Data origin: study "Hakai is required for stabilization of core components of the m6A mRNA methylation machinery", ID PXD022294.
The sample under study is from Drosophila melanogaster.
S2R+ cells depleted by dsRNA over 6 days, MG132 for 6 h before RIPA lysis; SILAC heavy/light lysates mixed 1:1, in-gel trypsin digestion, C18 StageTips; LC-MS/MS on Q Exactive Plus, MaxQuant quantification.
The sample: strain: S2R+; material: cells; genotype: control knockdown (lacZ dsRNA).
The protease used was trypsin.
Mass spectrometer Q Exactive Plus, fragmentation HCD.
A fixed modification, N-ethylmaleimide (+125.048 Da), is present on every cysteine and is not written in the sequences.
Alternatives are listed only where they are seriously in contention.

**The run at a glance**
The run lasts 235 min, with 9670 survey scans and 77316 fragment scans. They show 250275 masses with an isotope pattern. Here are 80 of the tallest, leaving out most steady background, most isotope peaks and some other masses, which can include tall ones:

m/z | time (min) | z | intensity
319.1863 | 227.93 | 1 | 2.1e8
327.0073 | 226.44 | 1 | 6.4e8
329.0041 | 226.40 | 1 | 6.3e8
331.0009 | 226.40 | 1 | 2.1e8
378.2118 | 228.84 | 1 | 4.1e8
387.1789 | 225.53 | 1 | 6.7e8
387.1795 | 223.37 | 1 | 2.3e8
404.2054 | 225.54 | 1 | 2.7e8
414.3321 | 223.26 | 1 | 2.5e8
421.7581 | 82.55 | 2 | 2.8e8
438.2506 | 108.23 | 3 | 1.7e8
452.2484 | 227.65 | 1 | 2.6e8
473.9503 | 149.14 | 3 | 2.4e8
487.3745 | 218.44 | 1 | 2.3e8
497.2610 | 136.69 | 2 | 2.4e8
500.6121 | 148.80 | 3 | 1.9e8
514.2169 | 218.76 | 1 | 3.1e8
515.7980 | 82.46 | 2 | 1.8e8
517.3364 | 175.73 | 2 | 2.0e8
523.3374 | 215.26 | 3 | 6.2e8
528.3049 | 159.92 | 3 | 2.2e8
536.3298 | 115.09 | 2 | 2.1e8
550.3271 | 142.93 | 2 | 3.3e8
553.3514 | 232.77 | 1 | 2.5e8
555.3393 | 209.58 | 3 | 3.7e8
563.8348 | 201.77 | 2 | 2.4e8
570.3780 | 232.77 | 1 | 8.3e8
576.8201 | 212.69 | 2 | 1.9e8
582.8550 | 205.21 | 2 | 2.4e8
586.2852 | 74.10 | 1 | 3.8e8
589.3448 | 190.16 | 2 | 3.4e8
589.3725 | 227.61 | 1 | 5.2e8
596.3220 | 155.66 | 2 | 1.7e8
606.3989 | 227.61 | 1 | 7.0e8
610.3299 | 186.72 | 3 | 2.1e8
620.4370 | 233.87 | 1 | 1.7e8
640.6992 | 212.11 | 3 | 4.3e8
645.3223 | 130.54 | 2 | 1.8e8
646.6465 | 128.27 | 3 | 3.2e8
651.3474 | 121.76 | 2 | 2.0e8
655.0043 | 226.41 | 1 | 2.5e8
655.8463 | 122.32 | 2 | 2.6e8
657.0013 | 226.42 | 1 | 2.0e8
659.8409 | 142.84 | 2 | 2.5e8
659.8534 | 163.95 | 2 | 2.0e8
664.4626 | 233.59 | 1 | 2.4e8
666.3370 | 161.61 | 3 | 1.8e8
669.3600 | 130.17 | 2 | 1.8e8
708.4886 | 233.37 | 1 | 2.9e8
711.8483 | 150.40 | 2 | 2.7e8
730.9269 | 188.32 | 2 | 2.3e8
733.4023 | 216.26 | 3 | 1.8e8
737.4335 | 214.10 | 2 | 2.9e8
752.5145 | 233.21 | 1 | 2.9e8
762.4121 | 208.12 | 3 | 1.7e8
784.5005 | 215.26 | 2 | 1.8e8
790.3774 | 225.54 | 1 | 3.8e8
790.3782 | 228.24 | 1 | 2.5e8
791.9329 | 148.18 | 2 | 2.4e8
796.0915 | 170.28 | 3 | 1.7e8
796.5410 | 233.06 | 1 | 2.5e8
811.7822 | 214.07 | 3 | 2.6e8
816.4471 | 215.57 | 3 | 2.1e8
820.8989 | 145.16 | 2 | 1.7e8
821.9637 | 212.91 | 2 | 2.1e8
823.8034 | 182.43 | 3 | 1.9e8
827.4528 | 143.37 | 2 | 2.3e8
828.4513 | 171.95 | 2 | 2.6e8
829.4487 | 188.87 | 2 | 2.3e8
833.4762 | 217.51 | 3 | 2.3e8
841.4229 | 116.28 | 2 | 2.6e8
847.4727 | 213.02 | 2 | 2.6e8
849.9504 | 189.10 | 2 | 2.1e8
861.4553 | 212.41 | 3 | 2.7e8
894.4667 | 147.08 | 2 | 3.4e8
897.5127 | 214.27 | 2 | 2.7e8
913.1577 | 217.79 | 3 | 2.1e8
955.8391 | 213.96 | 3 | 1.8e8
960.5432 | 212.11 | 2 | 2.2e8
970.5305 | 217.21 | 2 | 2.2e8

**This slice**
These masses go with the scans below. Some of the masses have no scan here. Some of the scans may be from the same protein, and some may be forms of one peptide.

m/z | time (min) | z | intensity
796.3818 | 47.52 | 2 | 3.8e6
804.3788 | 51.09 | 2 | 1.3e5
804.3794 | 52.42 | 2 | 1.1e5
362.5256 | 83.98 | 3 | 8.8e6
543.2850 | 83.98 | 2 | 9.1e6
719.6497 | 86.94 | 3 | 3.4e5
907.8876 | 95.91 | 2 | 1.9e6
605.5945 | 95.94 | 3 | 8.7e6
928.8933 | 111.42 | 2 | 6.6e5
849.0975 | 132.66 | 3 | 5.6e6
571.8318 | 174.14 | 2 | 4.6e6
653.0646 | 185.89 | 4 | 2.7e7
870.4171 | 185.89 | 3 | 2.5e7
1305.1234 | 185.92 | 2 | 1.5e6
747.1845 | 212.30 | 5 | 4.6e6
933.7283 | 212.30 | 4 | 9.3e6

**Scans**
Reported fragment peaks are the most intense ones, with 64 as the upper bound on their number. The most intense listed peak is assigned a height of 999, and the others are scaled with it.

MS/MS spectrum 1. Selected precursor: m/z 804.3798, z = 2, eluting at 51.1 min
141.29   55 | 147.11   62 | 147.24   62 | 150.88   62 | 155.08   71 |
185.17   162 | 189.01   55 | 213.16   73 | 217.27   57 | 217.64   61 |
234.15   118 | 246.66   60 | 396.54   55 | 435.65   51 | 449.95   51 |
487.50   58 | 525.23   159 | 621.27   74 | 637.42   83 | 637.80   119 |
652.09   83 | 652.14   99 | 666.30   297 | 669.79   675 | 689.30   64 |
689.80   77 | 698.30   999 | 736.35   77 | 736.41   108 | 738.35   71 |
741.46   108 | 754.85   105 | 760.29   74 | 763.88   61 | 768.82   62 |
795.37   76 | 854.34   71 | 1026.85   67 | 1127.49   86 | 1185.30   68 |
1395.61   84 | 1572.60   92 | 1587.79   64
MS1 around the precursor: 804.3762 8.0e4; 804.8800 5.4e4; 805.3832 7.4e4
Proposed peptide: VIGPGGM[+15.9949]NQNVM[+31.9898]QSK
Probability correct: 0.90
Other contenders: none
Annotated peaks: 698.30: y13++, 669.79: y12++, 666.30: y13-CH4SO++, 185.17: a2+, 525.23: y4+, 637.80: y12-CH4SO++, 234.15: y2+, 754.85: y14++, 1127.49: y9+, 1395.61: y13+, 689.80: y13-NH3++, 795.37: precursor-H2O++, 621.27: y11++, 213.16: b2+, 155.08: internal-GP, 738.35: y6+, 689.30: y13-H2O++, 147.11: y1+

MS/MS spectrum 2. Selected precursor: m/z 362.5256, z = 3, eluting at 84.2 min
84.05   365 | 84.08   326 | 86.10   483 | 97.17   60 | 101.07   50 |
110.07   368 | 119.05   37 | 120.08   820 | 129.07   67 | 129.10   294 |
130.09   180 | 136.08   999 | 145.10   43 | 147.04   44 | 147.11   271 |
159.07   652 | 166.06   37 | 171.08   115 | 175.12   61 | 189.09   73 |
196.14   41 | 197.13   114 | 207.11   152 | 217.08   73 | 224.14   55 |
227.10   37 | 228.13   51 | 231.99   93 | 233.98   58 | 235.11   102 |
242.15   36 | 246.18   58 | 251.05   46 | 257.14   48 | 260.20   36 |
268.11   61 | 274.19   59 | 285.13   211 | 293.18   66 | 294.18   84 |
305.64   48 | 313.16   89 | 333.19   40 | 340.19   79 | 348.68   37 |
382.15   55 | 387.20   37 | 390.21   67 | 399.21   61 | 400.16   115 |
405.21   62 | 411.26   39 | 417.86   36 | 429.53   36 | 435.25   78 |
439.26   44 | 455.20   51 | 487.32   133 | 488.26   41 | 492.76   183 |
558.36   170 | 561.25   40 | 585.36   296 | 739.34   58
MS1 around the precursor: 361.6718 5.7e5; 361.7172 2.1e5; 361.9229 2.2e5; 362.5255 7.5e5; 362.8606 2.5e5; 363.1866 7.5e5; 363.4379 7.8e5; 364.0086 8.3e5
Proposed peptide: TDFHPELVK
Probability correct: 0.99
Other contenders: none
Annotated peaks: 120.08: immonium F, 86.10: immonium L/I, 110.07: immonium H, 84.05: immonium E-H2O, 84.08: immonium K-NH3, 585.36: y5+, 129.10: y1-H2O+, 147.11: y1+, 492.76: y8++, 130.09: y1-NH3+, 400.16: internal-DFH, 340.19: internal-PEL, 435.25: y7++, 217.08: b2+, 189.09: a2+, 293.18: y5++, 246.18: y2+, 439.26: internal-PELV

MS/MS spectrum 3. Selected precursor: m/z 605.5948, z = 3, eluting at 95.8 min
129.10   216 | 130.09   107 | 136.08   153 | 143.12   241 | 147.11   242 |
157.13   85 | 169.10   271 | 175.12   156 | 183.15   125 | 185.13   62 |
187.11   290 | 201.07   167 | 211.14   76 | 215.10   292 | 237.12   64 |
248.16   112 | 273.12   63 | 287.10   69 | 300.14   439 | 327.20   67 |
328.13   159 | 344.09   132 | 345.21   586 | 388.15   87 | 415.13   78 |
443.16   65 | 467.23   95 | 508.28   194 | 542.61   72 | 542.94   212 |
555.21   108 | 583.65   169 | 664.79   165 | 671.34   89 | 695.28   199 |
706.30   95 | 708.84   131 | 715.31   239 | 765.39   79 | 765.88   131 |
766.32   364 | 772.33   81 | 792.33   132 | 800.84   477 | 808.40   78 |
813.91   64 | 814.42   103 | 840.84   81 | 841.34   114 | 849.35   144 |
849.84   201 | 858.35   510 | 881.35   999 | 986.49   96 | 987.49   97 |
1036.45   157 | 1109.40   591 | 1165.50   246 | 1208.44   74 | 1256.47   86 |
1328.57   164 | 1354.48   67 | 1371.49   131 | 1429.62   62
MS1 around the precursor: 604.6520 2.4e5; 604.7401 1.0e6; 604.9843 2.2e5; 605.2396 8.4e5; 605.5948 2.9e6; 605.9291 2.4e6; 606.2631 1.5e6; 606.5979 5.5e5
Proposed peptide: VDGNTYECHYYPTK
Probability correct: 0.99
Other contenders: none
Annotated peaks: 345.21: y3+, 858.35: y13++, 800.84: y12++, 215.10: b2+, 187.11: a2+, 1165.50: y8+, 147.11: y1+, 715.31: y10++, 129.10: y1-H2O+, 849.84: y13-NH3++, 508.28: y4+, 664.79: y9++, 1328.57: y9+, 1036.45: y7+, 136.08: immonium Y, 849.35: y13-H2O++, 792.33: y12-NH3++, 248.16: y2+, 130.09: y1-NH3+, 706.30: y10-H2O++, 671.34: y5+, 388.15: internal-DGNT, 772.33: y11++, 808.40: y6+, 287.10: internal-DGN, 327.20: y3-H2O+, 273.12: internal-GNT, 1429.62: y10+
Probable co-eluting peptide: VCDACYER [z=2] - 175.12: y1+, 328.13: b2+, 443.16: b3+, 467.23: y3+, 695.28: y4+, 766.32: y5+, 881.35: y6+, 1109.40: y7+

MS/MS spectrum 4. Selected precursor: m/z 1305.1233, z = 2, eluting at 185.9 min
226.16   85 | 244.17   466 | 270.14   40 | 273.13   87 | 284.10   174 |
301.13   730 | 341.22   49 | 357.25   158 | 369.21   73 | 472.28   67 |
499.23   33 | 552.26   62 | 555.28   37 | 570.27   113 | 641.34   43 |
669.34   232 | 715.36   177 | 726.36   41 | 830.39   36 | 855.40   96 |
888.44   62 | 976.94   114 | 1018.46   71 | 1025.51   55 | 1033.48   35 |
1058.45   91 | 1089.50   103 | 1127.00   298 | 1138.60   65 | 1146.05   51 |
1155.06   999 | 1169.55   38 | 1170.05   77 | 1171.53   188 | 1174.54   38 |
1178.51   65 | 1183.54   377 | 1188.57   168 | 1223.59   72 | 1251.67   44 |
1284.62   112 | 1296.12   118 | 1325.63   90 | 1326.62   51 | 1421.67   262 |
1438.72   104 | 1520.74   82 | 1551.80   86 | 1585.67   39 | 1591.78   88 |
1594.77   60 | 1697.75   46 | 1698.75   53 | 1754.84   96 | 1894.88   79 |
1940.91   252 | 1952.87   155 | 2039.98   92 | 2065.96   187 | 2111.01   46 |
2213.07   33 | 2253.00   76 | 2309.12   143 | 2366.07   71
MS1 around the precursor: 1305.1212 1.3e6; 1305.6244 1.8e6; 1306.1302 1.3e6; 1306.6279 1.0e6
Proposed peptide: YHPTAVGEYAVHILCDNEDIPK
Probability correct: 0.99
Other contenders: none
Annotated peaks: 1155.06: y20++, 301.13: b2+, 244.17: y2+, 1183.54: b20++, 1127.00: b19++, 1421.67: y11+, 1940.91: y16+, 669.34: b6+, 1171.53: y9+, 715.36: y6+, 1188.57: b11+, 357.25: y3+, 2309.12: y20+, 1296.12: precursor-H2O++, 570.27: b5+, 1284.62: y10+, 1438.72: b13+, 1089.50: b10+, 855.40: b8+, 1754.84: y14+, 2039.98: y17+, 1058.45: y8+, 1325.63: b12+, 1591.78: y13+, 273.13: a2+, 1551.80: b14+, 226.16: y2-H2O+, 1520.74: y12+, 1894.88: b16+, 2253.00: b19+, 369.21: internal-PTAV, 1223.59: y21++, 1018.46: b9+, 2366.07: b20+, 472.28: y4+, 552.26: b5-H2O+, 1146.05: y20-H2O++, 2111.01: y18+, 641.34: a6+, 726.36: b7+, 270.14: internal-PTA, 1174.54: b20-H2O++, 555.28: internal-PTAVGE, 830.39: y7+, 499.23: b4+

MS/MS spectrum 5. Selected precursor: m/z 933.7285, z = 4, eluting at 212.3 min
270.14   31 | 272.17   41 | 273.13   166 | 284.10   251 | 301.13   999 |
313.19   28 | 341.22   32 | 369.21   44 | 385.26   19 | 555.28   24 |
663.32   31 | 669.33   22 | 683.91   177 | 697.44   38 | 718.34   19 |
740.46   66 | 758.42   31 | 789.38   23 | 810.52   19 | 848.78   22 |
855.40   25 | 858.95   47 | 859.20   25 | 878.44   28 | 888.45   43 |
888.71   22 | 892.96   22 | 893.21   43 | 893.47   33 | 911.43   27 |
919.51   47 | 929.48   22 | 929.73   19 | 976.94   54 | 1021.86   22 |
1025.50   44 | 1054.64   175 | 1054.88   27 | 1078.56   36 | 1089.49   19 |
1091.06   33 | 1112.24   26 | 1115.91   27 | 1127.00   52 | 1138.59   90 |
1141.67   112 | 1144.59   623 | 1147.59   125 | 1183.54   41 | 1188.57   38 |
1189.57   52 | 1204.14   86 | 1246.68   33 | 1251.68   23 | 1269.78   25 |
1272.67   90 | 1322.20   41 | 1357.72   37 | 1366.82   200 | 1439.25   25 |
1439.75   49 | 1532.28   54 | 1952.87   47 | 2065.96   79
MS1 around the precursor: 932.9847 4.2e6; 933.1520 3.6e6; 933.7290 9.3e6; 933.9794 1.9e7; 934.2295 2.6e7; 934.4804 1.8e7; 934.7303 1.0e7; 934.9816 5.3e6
Against scan 4, this peptide measures about 1122.65 Da heavier. Recurring here: scan 4's b2+, b6+, b8+, b10+, b11+, b19++ and b20++. Moved by the same mass: scan 4's y2+ to 1366.82 (y12+ here).
Proposed peptide: YHPTAVGEYAVHILCDNEDIPKSPFIAQILPR
Probability correct: 0.99
Other contenders: none
Annotated peaks: 301.13: b2+, 1144.59: y30+++, 1366.82: y12+, 683.91: y12++, 1054.64: y9+, 273.13: a2+, 1147.59: y19++, 1141.67: y10+, 1138.59: y19-H2O++, 1272.67: y21++, 1204.14: y20++, 740.46: y13++, 1532.28: y26++, 1189.57: b11+ iso1, 1127.00: b19++, 1439.75: y24++ iso1, 919.51: y16++, 369.21: internal-PTAV, 893.21: y31++++ iso1, 1183.54: b20++, 1322.20: y22++, 272.17: y2+, 1188.57: b11+, 697.44: y6+, 1357.72: y23++, 1078.56: y28+++, 1091.06: y18++, 893.47: y31++++ iso2, 663.32: b12++, 270.14: internal-PTA, 313.19: internal-PKS, 1054.88: y27+++, 1112.24: y29+++, 1439.25: y24++, 1269.78: y11+, 855.40: b8+, 555.28: internal-PTAVGE, 892.96: y31++++, 929.48: precursor-NH3++++, 848.78: y21+++, 1021.86: y26+++, 669.33: b6+, 1089.49: b10+, 929.73: precursor-NH3++++ iso1, 810.52: y7+, 385.26: y3+

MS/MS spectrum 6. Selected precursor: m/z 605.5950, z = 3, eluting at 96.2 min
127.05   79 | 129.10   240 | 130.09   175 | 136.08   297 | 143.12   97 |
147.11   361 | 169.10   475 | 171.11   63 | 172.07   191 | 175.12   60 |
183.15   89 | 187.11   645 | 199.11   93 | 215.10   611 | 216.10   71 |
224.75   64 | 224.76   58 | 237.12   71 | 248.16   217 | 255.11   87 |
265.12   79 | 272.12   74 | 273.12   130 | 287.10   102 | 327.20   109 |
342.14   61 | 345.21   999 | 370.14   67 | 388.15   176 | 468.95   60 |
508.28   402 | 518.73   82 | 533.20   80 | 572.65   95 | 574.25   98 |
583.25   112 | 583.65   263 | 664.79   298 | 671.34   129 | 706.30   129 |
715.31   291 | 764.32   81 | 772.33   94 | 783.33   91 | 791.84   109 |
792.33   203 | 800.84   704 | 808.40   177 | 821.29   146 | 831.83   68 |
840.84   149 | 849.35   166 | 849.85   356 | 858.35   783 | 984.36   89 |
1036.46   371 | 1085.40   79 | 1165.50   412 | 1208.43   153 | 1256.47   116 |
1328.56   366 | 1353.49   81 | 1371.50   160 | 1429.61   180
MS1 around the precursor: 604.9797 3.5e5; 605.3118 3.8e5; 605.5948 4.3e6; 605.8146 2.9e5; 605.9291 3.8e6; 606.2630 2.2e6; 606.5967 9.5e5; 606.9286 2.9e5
Same precursor as scan 3 and at about the same time. Recurring here: that scan's y8+, y9+, y9++, y10+, y10++, y11++, y12++ and y13++.
Proposed peptide: VDGNTYECHYYPTK
Probability correct: 0.99
Other contenders: none
Annotated peaks: 345.21: y3+, 858.35: y13++, 800.84: y12++, 187.11: a2+, 215.10: b2+, 1165.50: y8+, 508.28: y4+, 1036.46: y7+, 1328.56: y9+, 147.11: y1+, 849.85: y13-NH3++, 664.79: y9++, 136.08: immonium Y, 715.31: y10++, 129.10: y1-H2O+, 248.16: y2+, 792.33: y12-NH3++, 172.07: internal-GN, 1429.61: y10+, 808.40: y6+, 388.15: internal-DGNT, 130.09: y1-NH3+, 849.35: y13-H2O++, 273.12: internal-GNT, 706.30: y10-H2O++, 671.34: y5+, 583.25: y8++, 327.20: y3-H2O+, 791.84: y12-H2O++, 287.10: internal-DGN, 574.25: y8-H2O++, 772.33: y11++, 199.11: internal-PT, 255.11: internal-GNT-H2O, 518.73: y7++, 265.12: internal-TY, 272.12: b3+, 237.12: internal-TY-CO, 216.10: internal-NT, 171.11: internal-PT-CO

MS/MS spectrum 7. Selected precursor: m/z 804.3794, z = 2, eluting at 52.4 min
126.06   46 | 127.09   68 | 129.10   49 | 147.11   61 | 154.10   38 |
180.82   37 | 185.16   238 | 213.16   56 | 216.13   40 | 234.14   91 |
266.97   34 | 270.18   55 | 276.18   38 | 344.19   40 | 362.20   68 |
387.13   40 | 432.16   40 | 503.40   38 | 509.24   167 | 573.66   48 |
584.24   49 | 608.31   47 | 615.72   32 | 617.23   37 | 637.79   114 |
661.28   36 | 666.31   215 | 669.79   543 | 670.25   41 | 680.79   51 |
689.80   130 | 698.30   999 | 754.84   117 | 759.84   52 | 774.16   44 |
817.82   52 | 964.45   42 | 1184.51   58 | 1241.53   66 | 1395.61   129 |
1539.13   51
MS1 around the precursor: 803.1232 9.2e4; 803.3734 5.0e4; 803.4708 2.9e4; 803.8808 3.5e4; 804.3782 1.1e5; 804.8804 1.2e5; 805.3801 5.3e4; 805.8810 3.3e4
Same precursor as scan 1. A modification may sit on another residue here, which would move the fragments between the two sites. The peaks in common include that scan's b2+, y1+, y2+, y12++, y13+, y13++ and y14++.
Proposed peptide: VIGPGGM[+31.9898]NQNVM[+15.9949]QSK
Probability correct: 0.90
Other contenders: none
Annotated peaks: 698.30: y13++, 669.79: y12++, 185.16: a2+, 666.31: y13-CH4SO++, 509.24: y4+, 689.80: y13-NH3++, 1395.61: y13+, 754.84: y14++, 637.79: y12-CH4SO++, 234.14: y2+, 362.20: y3+, 1241.53: y11+, 147.11: y1+, 1184.51: y10+, 213.16: b2+, 270.18: b3+, 129.10: y1-H2O+, 584.24: y10-NH3++, 608.31: y5+, 964.45: y8+, 344.19: y3-H2O+, 216.13: y2-H2O+, 617.23: internal-PGGM[+31.9898]NQ, 661.28: y12-NH3++

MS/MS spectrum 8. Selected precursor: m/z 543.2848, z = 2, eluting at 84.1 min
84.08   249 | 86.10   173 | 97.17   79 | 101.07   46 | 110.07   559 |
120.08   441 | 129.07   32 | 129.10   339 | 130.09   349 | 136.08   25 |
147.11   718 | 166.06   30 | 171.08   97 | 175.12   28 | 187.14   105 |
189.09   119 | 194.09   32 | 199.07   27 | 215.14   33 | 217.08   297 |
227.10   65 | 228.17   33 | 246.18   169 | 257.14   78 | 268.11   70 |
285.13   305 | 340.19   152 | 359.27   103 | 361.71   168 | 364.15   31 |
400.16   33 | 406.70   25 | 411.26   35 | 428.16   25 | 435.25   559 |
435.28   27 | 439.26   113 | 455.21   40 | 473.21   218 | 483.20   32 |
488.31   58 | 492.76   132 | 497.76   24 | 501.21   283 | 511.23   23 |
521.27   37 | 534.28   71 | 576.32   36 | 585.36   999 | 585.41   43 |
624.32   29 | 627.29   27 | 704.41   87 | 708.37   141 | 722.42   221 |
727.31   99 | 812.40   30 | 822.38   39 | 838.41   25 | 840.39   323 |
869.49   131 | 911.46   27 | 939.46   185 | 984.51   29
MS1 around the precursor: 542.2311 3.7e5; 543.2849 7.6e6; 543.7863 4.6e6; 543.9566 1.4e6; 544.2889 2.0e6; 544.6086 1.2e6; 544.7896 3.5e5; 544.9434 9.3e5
Same neutral mass as scan 2, at another charge and at about the same time. Recurring here: that scan's b2+, y1+, y2+, y5+, y7++ and y8++.
Proposed peptide: TDFHPELVK
Probability correct: 0.99
Other contenders: none
Annotated peaks: 585.36: y5+, 147.11: y1+, 435.25: y7++, 110.07: immonium H, 120.08: immonium F, 130.09: y1-NH3+, 129.10: y1-H2O+, 840.39: b7+, 285.13: internal-FH, 217.08: b2+, 501.21: b4+, 84.08: immonium K-NH3, 722.42: y6+, 473.21: a4+, 939.46: b8+, 86.10: immonium L/I, 246.18: y2+, 361.71: y6++, 340.19: internal-PEL, 492.76: y8++, 869.49: y7+, 189.09: a2+, 439.26: internal-PELV, 359.27: y3+, 727.31: b6+, 704.41: y6-H2O+, 257.14: internal-FH-CO, 534.28: precursor-H2O++, 227.10: internal-PE, 488.31: y4+, 822.38: b7-H2O+, 400.16: internal-DFH, 228.17: y2-H2O+, 483.20: b4-H2O+, 364.15: b3+, 812.40: a7+, 984.51: y8+, 911.46: a8+, 199.07: b2-H2O+, 511.23: internal-FHPE

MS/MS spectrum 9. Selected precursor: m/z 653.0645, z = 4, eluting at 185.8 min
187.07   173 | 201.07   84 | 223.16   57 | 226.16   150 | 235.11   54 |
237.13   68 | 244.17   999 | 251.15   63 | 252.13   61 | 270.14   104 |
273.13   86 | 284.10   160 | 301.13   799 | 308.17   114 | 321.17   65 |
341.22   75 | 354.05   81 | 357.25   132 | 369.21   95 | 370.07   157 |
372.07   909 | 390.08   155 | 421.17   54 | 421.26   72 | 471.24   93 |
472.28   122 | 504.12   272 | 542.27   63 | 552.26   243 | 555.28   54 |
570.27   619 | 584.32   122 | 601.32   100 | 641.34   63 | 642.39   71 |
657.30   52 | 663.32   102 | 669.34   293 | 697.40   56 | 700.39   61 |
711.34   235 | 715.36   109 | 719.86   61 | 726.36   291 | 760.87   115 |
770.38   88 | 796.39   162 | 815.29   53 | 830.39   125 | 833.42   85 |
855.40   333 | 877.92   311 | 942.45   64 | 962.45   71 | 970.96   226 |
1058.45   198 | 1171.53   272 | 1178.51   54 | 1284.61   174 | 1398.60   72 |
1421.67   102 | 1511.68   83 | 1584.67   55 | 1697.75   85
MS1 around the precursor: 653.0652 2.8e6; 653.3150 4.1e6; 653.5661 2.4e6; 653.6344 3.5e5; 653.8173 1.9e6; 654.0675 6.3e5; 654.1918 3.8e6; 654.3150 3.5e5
Same neutral mass as scan 4, at another charge and at about the same time. The peaks in common include scan 4's y3+, y4+, y6+, y7+, y8+, y9+, y10+ and y11+.
Proposed peptide: YHPTAVGEYAVHILCDNEDIPK
Probability correct: 0.99
Other contenders: none
Annotated peaks: 244.17: y2+, 301.13: b2+, 570.27: b5+, 855.40: b8+, 877.92: y14++, 669.34: b6+, 726.36: b7+, 1171.53: y9+, 552.26: b5-H2O+, 711.34: y11++, 970.96: y16++, 1058.45: y8+, 1284.61: y10+, 187.07: internal-GE, 796.39: y13++, 226.16: y2-H2O+, 357.25: y3+, 830.39: y7+, 472.28: y4+, 760.87: y12++, 308.17: internal-AVH, 715.36: y6+, 270.14: internal-PTA, 1421.67: y11+, 663.32: b12++, 601.32: y5+, 369.21: internal-PTAV, 471.24: internal-YAVH, 770.38: y20+++, 273.13: a2+, 421.26: internal-AVHI, 962.45: y16-NH3++, 237.13: internal-VH, 942.45: y15++, 641.34: a6+, 251.15: internal-HI, 542.27: a5+, 719.86: b13++, 252.13: internal-PTA-H2O, 223.16: internal-HI-CO, 235.11: internal-YA, 421.17: internal-GEYA, 555.28: internal-PTAVGE

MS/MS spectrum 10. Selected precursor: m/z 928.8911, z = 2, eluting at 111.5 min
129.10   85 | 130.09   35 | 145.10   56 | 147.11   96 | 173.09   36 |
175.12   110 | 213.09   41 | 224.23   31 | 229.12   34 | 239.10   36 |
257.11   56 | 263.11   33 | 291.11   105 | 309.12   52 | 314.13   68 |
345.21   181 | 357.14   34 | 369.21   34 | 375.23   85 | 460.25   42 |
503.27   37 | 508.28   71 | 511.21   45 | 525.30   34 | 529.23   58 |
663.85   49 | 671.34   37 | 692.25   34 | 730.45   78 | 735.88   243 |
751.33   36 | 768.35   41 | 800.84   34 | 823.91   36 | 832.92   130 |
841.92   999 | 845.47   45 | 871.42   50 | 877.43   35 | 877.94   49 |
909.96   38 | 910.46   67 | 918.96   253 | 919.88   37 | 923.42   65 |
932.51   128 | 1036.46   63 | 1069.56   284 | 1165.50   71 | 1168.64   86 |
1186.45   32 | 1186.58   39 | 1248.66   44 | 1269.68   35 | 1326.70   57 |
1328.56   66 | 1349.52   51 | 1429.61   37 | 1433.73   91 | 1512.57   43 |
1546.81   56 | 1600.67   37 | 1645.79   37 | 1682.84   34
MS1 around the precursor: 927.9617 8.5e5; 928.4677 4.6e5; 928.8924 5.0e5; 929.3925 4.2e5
Against scan 6, this peptide measures about 42.00 Da heavier. Recurring here: that scan's y3+, y4+, y5+, y7+, y8+, y9+, y10+ and y12++. Moved by the same mass: that scan's b2+ to 257.11, b3+ to 314.13.
Proposed peptide: [+42.0106]-VDGNTYECHYYPTK
Probability correct: 0.80
Other contenders: none
Annotated peaks: 345.21: y3+, 147.11: y1+, 129.10: y1-H2O+, 1165.50: y8+, 508.28: y4+, 314.13: b3+, 1328.56: y9+, 1036.46: y7+, 529.23: b5+, 257.11: b2+, 1349.52: b10+, 511.21: b5-H2O+, 1512.57: b11+, 1429.61: y10+, 671.34: y5+, 1600.67: y12+, 919.88: precursor-H2O++, 239.10: b2-H2O+, 130.09: y1-NH3+, 800.84: y12++, 229.12: a2+, 692.25: internal-CHYY, 1186.45: b9+

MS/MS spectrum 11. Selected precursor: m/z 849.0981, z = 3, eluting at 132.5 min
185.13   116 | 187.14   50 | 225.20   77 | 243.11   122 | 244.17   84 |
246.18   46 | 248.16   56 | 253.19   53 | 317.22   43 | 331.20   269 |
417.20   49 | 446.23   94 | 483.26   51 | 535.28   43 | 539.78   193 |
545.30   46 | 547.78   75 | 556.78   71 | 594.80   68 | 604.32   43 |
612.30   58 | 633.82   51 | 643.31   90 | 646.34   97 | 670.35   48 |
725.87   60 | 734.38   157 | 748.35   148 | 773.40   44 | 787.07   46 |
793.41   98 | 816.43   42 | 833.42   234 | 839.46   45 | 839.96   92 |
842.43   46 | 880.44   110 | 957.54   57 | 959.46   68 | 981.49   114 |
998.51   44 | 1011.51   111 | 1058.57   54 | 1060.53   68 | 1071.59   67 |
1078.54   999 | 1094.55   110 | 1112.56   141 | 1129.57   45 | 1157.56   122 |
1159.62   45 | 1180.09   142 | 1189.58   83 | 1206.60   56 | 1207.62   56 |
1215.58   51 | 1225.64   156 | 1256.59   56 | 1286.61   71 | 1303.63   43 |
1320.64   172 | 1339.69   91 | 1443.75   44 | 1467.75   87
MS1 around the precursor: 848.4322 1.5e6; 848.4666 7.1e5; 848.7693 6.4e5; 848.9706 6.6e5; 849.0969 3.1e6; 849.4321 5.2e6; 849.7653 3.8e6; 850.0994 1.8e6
Proposed peptide: ASGPGLEKN[+0.9840]GVTINQPTSFTVDPSK
Probability correct: 0.95
Other contenders: none
Annotated peaks: 1078.54: y10+, 331.20: y3+, 539.78: y10++, 1320.64: y12+, 734.38: b15++, 1225.64: b13+, 1112.56: b12+, 243.11: internal-NQ, 981.49: y9+, 1011.51: b11+, 1094.55: b12-H2O+, 880.44: y8+, 793.41: y7+, 646.34: y6+, 446.23: y4+, 1339.69: b14+, 1467.75: b15+, 1189.58: y11-NH3+, 547.78: b12-H2O++, 556.78: b12++, 1060.53: y10-H2O+, 594.80: y11-H2O++, 612.30: b7+, 1207.62: y11+ iso1, 1206.60: y11+, 483.26: b6+, 670.35: b14++, 545.30: y5+, 604.32: b13-H2O++

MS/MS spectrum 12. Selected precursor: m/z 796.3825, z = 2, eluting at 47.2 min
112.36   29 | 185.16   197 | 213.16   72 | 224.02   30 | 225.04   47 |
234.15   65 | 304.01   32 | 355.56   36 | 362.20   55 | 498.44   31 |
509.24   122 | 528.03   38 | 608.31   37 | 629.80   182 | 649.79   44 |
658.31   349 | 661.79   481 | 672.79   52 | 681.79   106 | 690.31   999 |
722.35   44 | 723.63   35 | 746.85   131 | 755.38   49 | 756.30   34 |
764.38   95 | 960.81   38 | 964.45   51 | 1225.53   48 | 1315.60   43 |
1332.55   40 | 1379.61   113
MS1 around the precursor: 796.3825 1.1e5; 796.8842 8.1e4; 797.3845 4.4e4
Against scan 7, this peptide measures about 15.99 Da lighter. Recurring here: scan 7's b2+, y2+, y3+, y4+, y5+ and y8+. Moved by the same mass, divided by the ion's charge: that scan's y11+ to 1225.53, y12++ to 661.79, y13+ to 1379.61, y13++ to 690.31, y14++ to 746.85.
Proposed peptide: VIGPGGM[+15.9949]NQNVM[+15.9949]QSK
Probability correct: 0.99
Other contenders: none
Annotated peaks: 690.31: y13++, 661.79: y12++, 658.31: y13-CH4SO++, 185.16: a2+, 629.80: y12-CH4SO++, 746.85: y14++, 509.24: y4+, 1379.61: y13+, 681.79: y13-NH3++, 764.38: precursor-CH4SO++, 213.16: b2+, 234.15: y2+, 362.20: y3+, 964.45: y8+, 1225.53: y11+, 722.35: y6+, 1315.60: y13-CH4SO+, 608.31: y5+

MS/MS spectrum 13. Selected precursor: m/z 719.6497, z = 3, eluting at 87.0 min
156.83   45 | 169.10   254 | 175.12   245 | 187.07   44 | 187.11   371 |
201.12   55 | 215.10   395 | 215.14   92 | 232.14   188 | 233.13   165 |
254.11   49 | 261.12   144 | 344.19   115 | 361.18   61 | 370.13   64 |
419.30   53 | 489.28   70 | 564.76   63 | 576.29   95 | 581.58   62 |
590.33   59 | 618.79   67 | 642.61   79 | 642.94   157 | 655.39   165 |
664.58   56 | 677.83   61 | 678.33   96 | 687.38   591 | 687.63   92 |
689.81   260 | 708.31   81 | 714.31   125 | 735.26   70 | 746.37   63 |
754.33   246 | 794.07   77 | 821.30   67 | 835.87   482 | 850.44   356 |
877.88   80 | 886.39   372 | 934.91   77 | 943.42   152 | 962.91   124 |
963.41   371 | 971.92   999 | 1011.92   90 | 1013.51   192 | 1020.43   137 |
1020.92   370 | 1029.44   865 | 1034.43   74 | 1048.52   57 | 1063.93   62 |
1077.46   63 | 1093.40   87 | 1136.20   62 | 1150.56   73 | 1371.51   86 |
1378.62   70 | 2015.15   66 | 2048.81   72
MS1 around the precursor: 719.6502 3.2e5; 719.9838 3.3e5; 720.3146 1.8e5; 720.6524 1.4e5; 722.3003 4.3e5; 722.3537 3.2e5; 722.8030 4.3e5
Relative to scan 6, the neutral mass is about 342.16 Da heavier. Shared peaks include that scan's b2+. Moved by the same mass: that scan's y1+ to 489.28 (y4+ here), y2+ to 590.33 (y5+ here), y3+ to 687.38 (y6+ here), y4+ to 850.44 (y7+ here), y5+ to 1013.51 (y8+ here).
Proposed peptide: VDGNTYECHYYPTKEGR
Probability correct: 0.99
Other contenders: none
Annotated peaks: 971.92: y15++, 1029.44: y16++, 687.38: y6+, 835.87: y12++, 215.10: b2+, 886.39: y13++, 187.11: a2+, 963.41: b15++, 1020.92: y16-NH3++, 850.44: y7+, 689.81: y10++, 754.33: y11++, 175.12: y1+, 1013.51: y8+, 232.14: y2+, 233.13: internal-YP-CO, 943.42: y14++, 261.12: internal-YP, 1020.43: y16-H2O++, 962.91: y15-H2O++, 344.19: y6++, 877.88: y13-NH3++, 934.91: y14-NH3++, 1150.56: y9+, 1378.62: y10+, 489.28: y4+, 361.18: y3+, 590.33: y5+, 254.11: b3-H2O+, 187.07: internal-EG

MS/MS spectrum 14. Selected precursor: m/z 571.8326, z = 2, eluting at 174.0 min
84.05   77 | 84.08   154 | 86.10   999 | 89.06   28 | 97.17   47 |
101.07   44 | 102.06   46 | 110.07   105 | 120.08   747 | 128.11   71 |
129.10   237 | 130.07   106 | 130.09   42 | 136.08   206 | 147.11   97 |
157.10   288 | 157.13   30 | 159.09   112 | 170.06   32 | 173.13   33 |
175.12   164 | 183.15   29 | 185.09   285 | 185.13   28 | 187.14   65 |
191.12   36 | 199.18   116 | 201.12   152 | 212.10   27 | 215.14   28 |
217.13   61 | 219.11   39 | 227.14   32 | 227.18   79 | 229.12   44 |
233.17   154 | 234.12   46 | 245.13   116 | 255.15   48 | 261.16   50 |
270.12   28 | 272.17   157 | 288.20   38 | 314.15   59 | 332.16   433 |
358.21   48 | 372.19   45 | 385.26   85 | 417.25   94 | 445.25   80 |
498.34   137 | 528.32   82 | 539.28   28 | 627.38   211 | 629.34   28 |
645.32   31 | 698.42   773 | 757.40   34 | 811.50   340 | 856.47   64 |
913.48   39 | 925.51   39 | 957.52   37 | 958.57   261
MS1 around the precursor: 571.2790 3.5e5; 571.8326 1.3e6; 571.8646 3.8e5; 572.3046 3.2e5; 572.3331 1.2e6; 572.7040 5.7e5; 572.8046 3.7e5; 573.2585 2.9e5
Proposed peptide: SPFIAQ[+0.9840]ILPR
Probability correct: 0.99
Other contenders: none
Annotated peaks: 86.10: immonium L/I, 698.42: y6+, 120.08: immonium F, 332.16: b3+, 811.50: y7+, 157.10: a2+, 185.09: b2+, 958.57: y8+, 627.38: y5+, 175.12: y1+, 272.17: y2+, 233.17: internal-FI-CO, 498.34: y4+, 245.13: internal-PF, 199.18: internal-IL-CO, 417.25: a4+, 385.26: y3+, 528.32: y9++, 445.25: b4+, 227.18: internal-IL, 217.13: internal-PF-CO, 314.15: b3-H2O+, 261.16: internal-FI, 255.15: y2-NH3+, 358.21: internal-PFI, 645.32: b6+, 157.13: internal-IA-CO, 185.13: internal-IA

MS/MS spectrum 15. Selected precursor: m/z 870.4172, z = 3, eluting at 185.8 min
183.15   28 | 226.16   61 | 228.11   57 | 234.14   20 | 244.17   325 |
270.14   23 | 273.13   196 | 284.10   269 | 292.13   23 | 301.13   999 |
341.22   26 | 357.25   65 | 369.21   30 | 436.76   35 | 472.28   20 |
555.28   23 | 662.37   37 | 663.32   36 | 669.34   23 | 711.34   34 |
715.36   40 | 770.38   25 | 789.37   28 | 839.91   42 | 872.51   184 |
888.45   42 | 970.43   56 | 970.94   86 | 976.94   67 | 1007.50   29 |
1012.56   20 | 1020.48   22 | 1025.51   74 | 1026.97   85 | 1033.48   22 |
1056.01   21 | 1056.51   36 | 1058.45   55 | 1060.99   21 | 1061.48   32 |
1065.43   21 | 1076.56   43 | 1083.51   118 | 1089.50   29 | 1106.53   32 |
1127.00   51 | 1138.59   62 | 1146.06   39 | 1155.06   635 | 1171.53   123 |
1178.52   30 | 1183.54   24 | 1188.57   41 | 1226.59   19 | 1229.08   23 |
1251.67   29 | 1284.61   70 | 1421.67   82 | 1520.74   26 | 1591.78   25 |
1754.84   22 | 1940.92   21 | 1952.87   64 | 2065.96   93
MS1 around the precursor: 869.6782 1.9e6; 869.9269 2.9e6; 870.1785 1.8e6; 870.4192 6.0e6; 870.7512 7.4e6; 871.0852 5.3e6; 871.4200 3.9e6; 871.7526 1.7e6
The same neutral mass as scan 9, in a different charge state and at about the same time. Shared peaks include that scan's y4+, y6+, y8+, y9+, y10+, y11+, y11++ and y20+++.
Proposed peptide: YHPTAVGEYAVHILCDNEDIPK
Probability correct: 0.99
Other contenders: none
Annotated peaks: 301.13: b2+, 1155.06: y20++, 244.17: y2+, 273.13: a2+, 1171.53: y9+, 1421.67: y11+, 1284.61: y10+, 357.25: y3+, 226.16: y2-H2O+, 1058.45: y8+, 1127.00: b19++, 1188.57: b11+, 715.36: y6+, 1146.06: y20-H2O++, 1056.51: y18++ iso1, 663.32: b12++, 711.34: y11++, 1106.53: y19++, 369.21: internal-PTAV, 1089.50: b10+, 1520.74: y12+, 770.38: y20+++, 1591.78: y13+, 1183.54: b20++, 669.34: b6+, 555.28: internal-PTAVGE, 270.14: internal-PTA, 1754.84: y14+, 1056.01: y18++, 1940.92: y16+, 472.28: y4+

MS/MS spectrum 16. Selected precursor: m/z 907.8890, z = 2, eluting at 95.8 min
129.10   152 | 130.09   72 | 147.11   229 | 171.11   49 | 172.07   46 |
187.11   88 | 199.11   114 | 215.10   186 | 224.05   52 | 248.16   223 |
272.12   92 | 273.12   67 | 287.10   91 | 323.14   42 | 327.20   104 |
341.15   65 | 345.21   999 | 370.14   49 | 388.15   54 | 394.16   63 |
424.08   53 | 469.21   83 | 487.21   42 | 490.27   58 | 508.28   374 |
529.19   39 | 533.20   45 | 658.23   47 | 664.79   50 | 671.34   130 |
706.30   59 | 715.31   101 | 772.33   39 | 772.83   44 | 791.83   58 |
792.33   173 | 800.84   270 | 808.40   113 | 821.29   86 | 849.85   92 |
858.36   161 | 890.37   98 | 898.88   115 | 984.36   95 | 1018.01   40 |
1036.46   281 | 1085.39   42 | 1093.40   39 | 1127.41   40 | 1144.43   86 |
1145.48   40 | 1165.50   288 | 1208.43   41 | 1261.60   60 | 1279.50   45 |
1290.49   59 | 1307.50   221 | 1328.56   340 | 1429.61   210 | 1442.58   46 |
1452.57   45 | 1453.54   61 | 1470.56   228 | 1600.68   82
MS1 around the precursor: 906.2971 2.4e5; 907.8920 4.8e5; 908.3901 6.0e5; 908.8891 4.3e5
Same neutral mass as scan 6, at another charge and at about the same time. Recurring here: that scan's y8+, y9+, y9++, y10+, y10++, y11++, y12++ and y13++.
Proposed peptide: VDGNTYECHYYPTK
Probability correct: 0.99
Other contenders: none
Annotated peaks: 345.21: y3+, 508.28: y4+, 1328.56: y9+, 1165.50: y8+, 1036.46: y7+, 800.84: y12++, 147.11: y1+, 1470.56: b11+, 248.16: y2+, 1307.50: b10+, 1429.61: y10+, 215.10: b2+, 792.33: y12-NH3++, 858.36: y13++, 129.10: y1-H2O+, 671.34: y5+, 898.88: precursor-H2O++, 199.11: internal-PT, 808.40: y6+, 327.20: y3-H2O+, 715.31: y10++, 272.12: b3+, 849.85: y13-NH3++, 287.10: internal-DGN, 187.11: a2+, 1144.43: b9+, 469.21: b5-H2O+, 1600.68: y12+, 130.09: y1-NH3+, 273.12: internal-GNT, 394.16: internal-TYE, 1453.54: b11-NH3+, 706.30: y10-H2O++, 490.27: y4-H2O+, 791.83: y12-H2O++, 388.15: internal-DGNT, 664.79: y9++, 171.11: internal-PT-CO, 658.23: internal-YECH, 172.07: internal-GN, 1279.50: a10+, 1452.57: b11-H2O+, 487.21: b5+, 1127.41: b9-NH3+, 529.19: internal-CHY, 772.33: y11++

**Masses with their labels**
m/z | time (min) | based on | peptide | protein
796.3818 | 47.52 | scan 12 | VIGPGGM[+15.9949]NQNVM[+15.9949]QSK | cher
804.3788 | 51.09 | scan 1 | VIGPGGM[+15.9949]NQNVM[+31.9898]QSK | cher
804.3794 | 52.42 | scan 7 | VIGPGGM[+31.9898]NQNVM[+15.9949]QSK | cher
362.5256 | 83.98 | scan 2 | TDFHPELVK | cher
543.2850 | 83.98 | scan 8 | TDFHPELVK | cher
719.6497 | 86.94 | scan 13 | VDGNTYECHYYPTKEGR | cher
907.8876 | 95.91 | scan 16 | VDGNTYECHYYPTK | cher
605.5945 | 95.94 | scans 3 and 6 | VDGNTYECHYYPTK | cher
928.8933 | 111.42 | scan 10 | [+42.0106]-VDGNTYECHYYPTK (uncertain) | cher, if the peptide is right
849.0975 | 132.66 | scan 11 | ASGPGLEKN[+0.9840]GVTINQPTSFTVDPSK | cher
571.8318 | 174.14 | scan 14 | SPFIAQ[+0.9840]ILPR | cher
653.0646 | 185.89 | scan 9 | YHPTAVGEYAVHILCDNEDIPK | cher
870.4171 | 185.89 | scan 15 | YHPTAVGEYAVHILCDNEDIPK | cher
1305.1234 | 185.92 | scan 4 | YHPTAVGEYAVHILCDNEDIPK | cher
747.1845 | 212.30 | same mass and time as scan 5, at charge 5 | YHPTAVGEYAVHILCDNEDIPKSPFIAQILPR | cher
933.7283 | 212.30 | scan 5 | YHPTAVGEYAVHILCDNEDIPKSPFIAQILPR | cher

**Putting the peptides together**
- Scans 1, 2, 3, 4, 5, 6, 7, 8, 9, 11, 12, 13, 14, 15 and 16: 8 peptides of Filamin-A (cher, Q9VEN1). These scans cover residues 492-523 and 607-672 of its 2210 residues. Scan 10 may belong here too.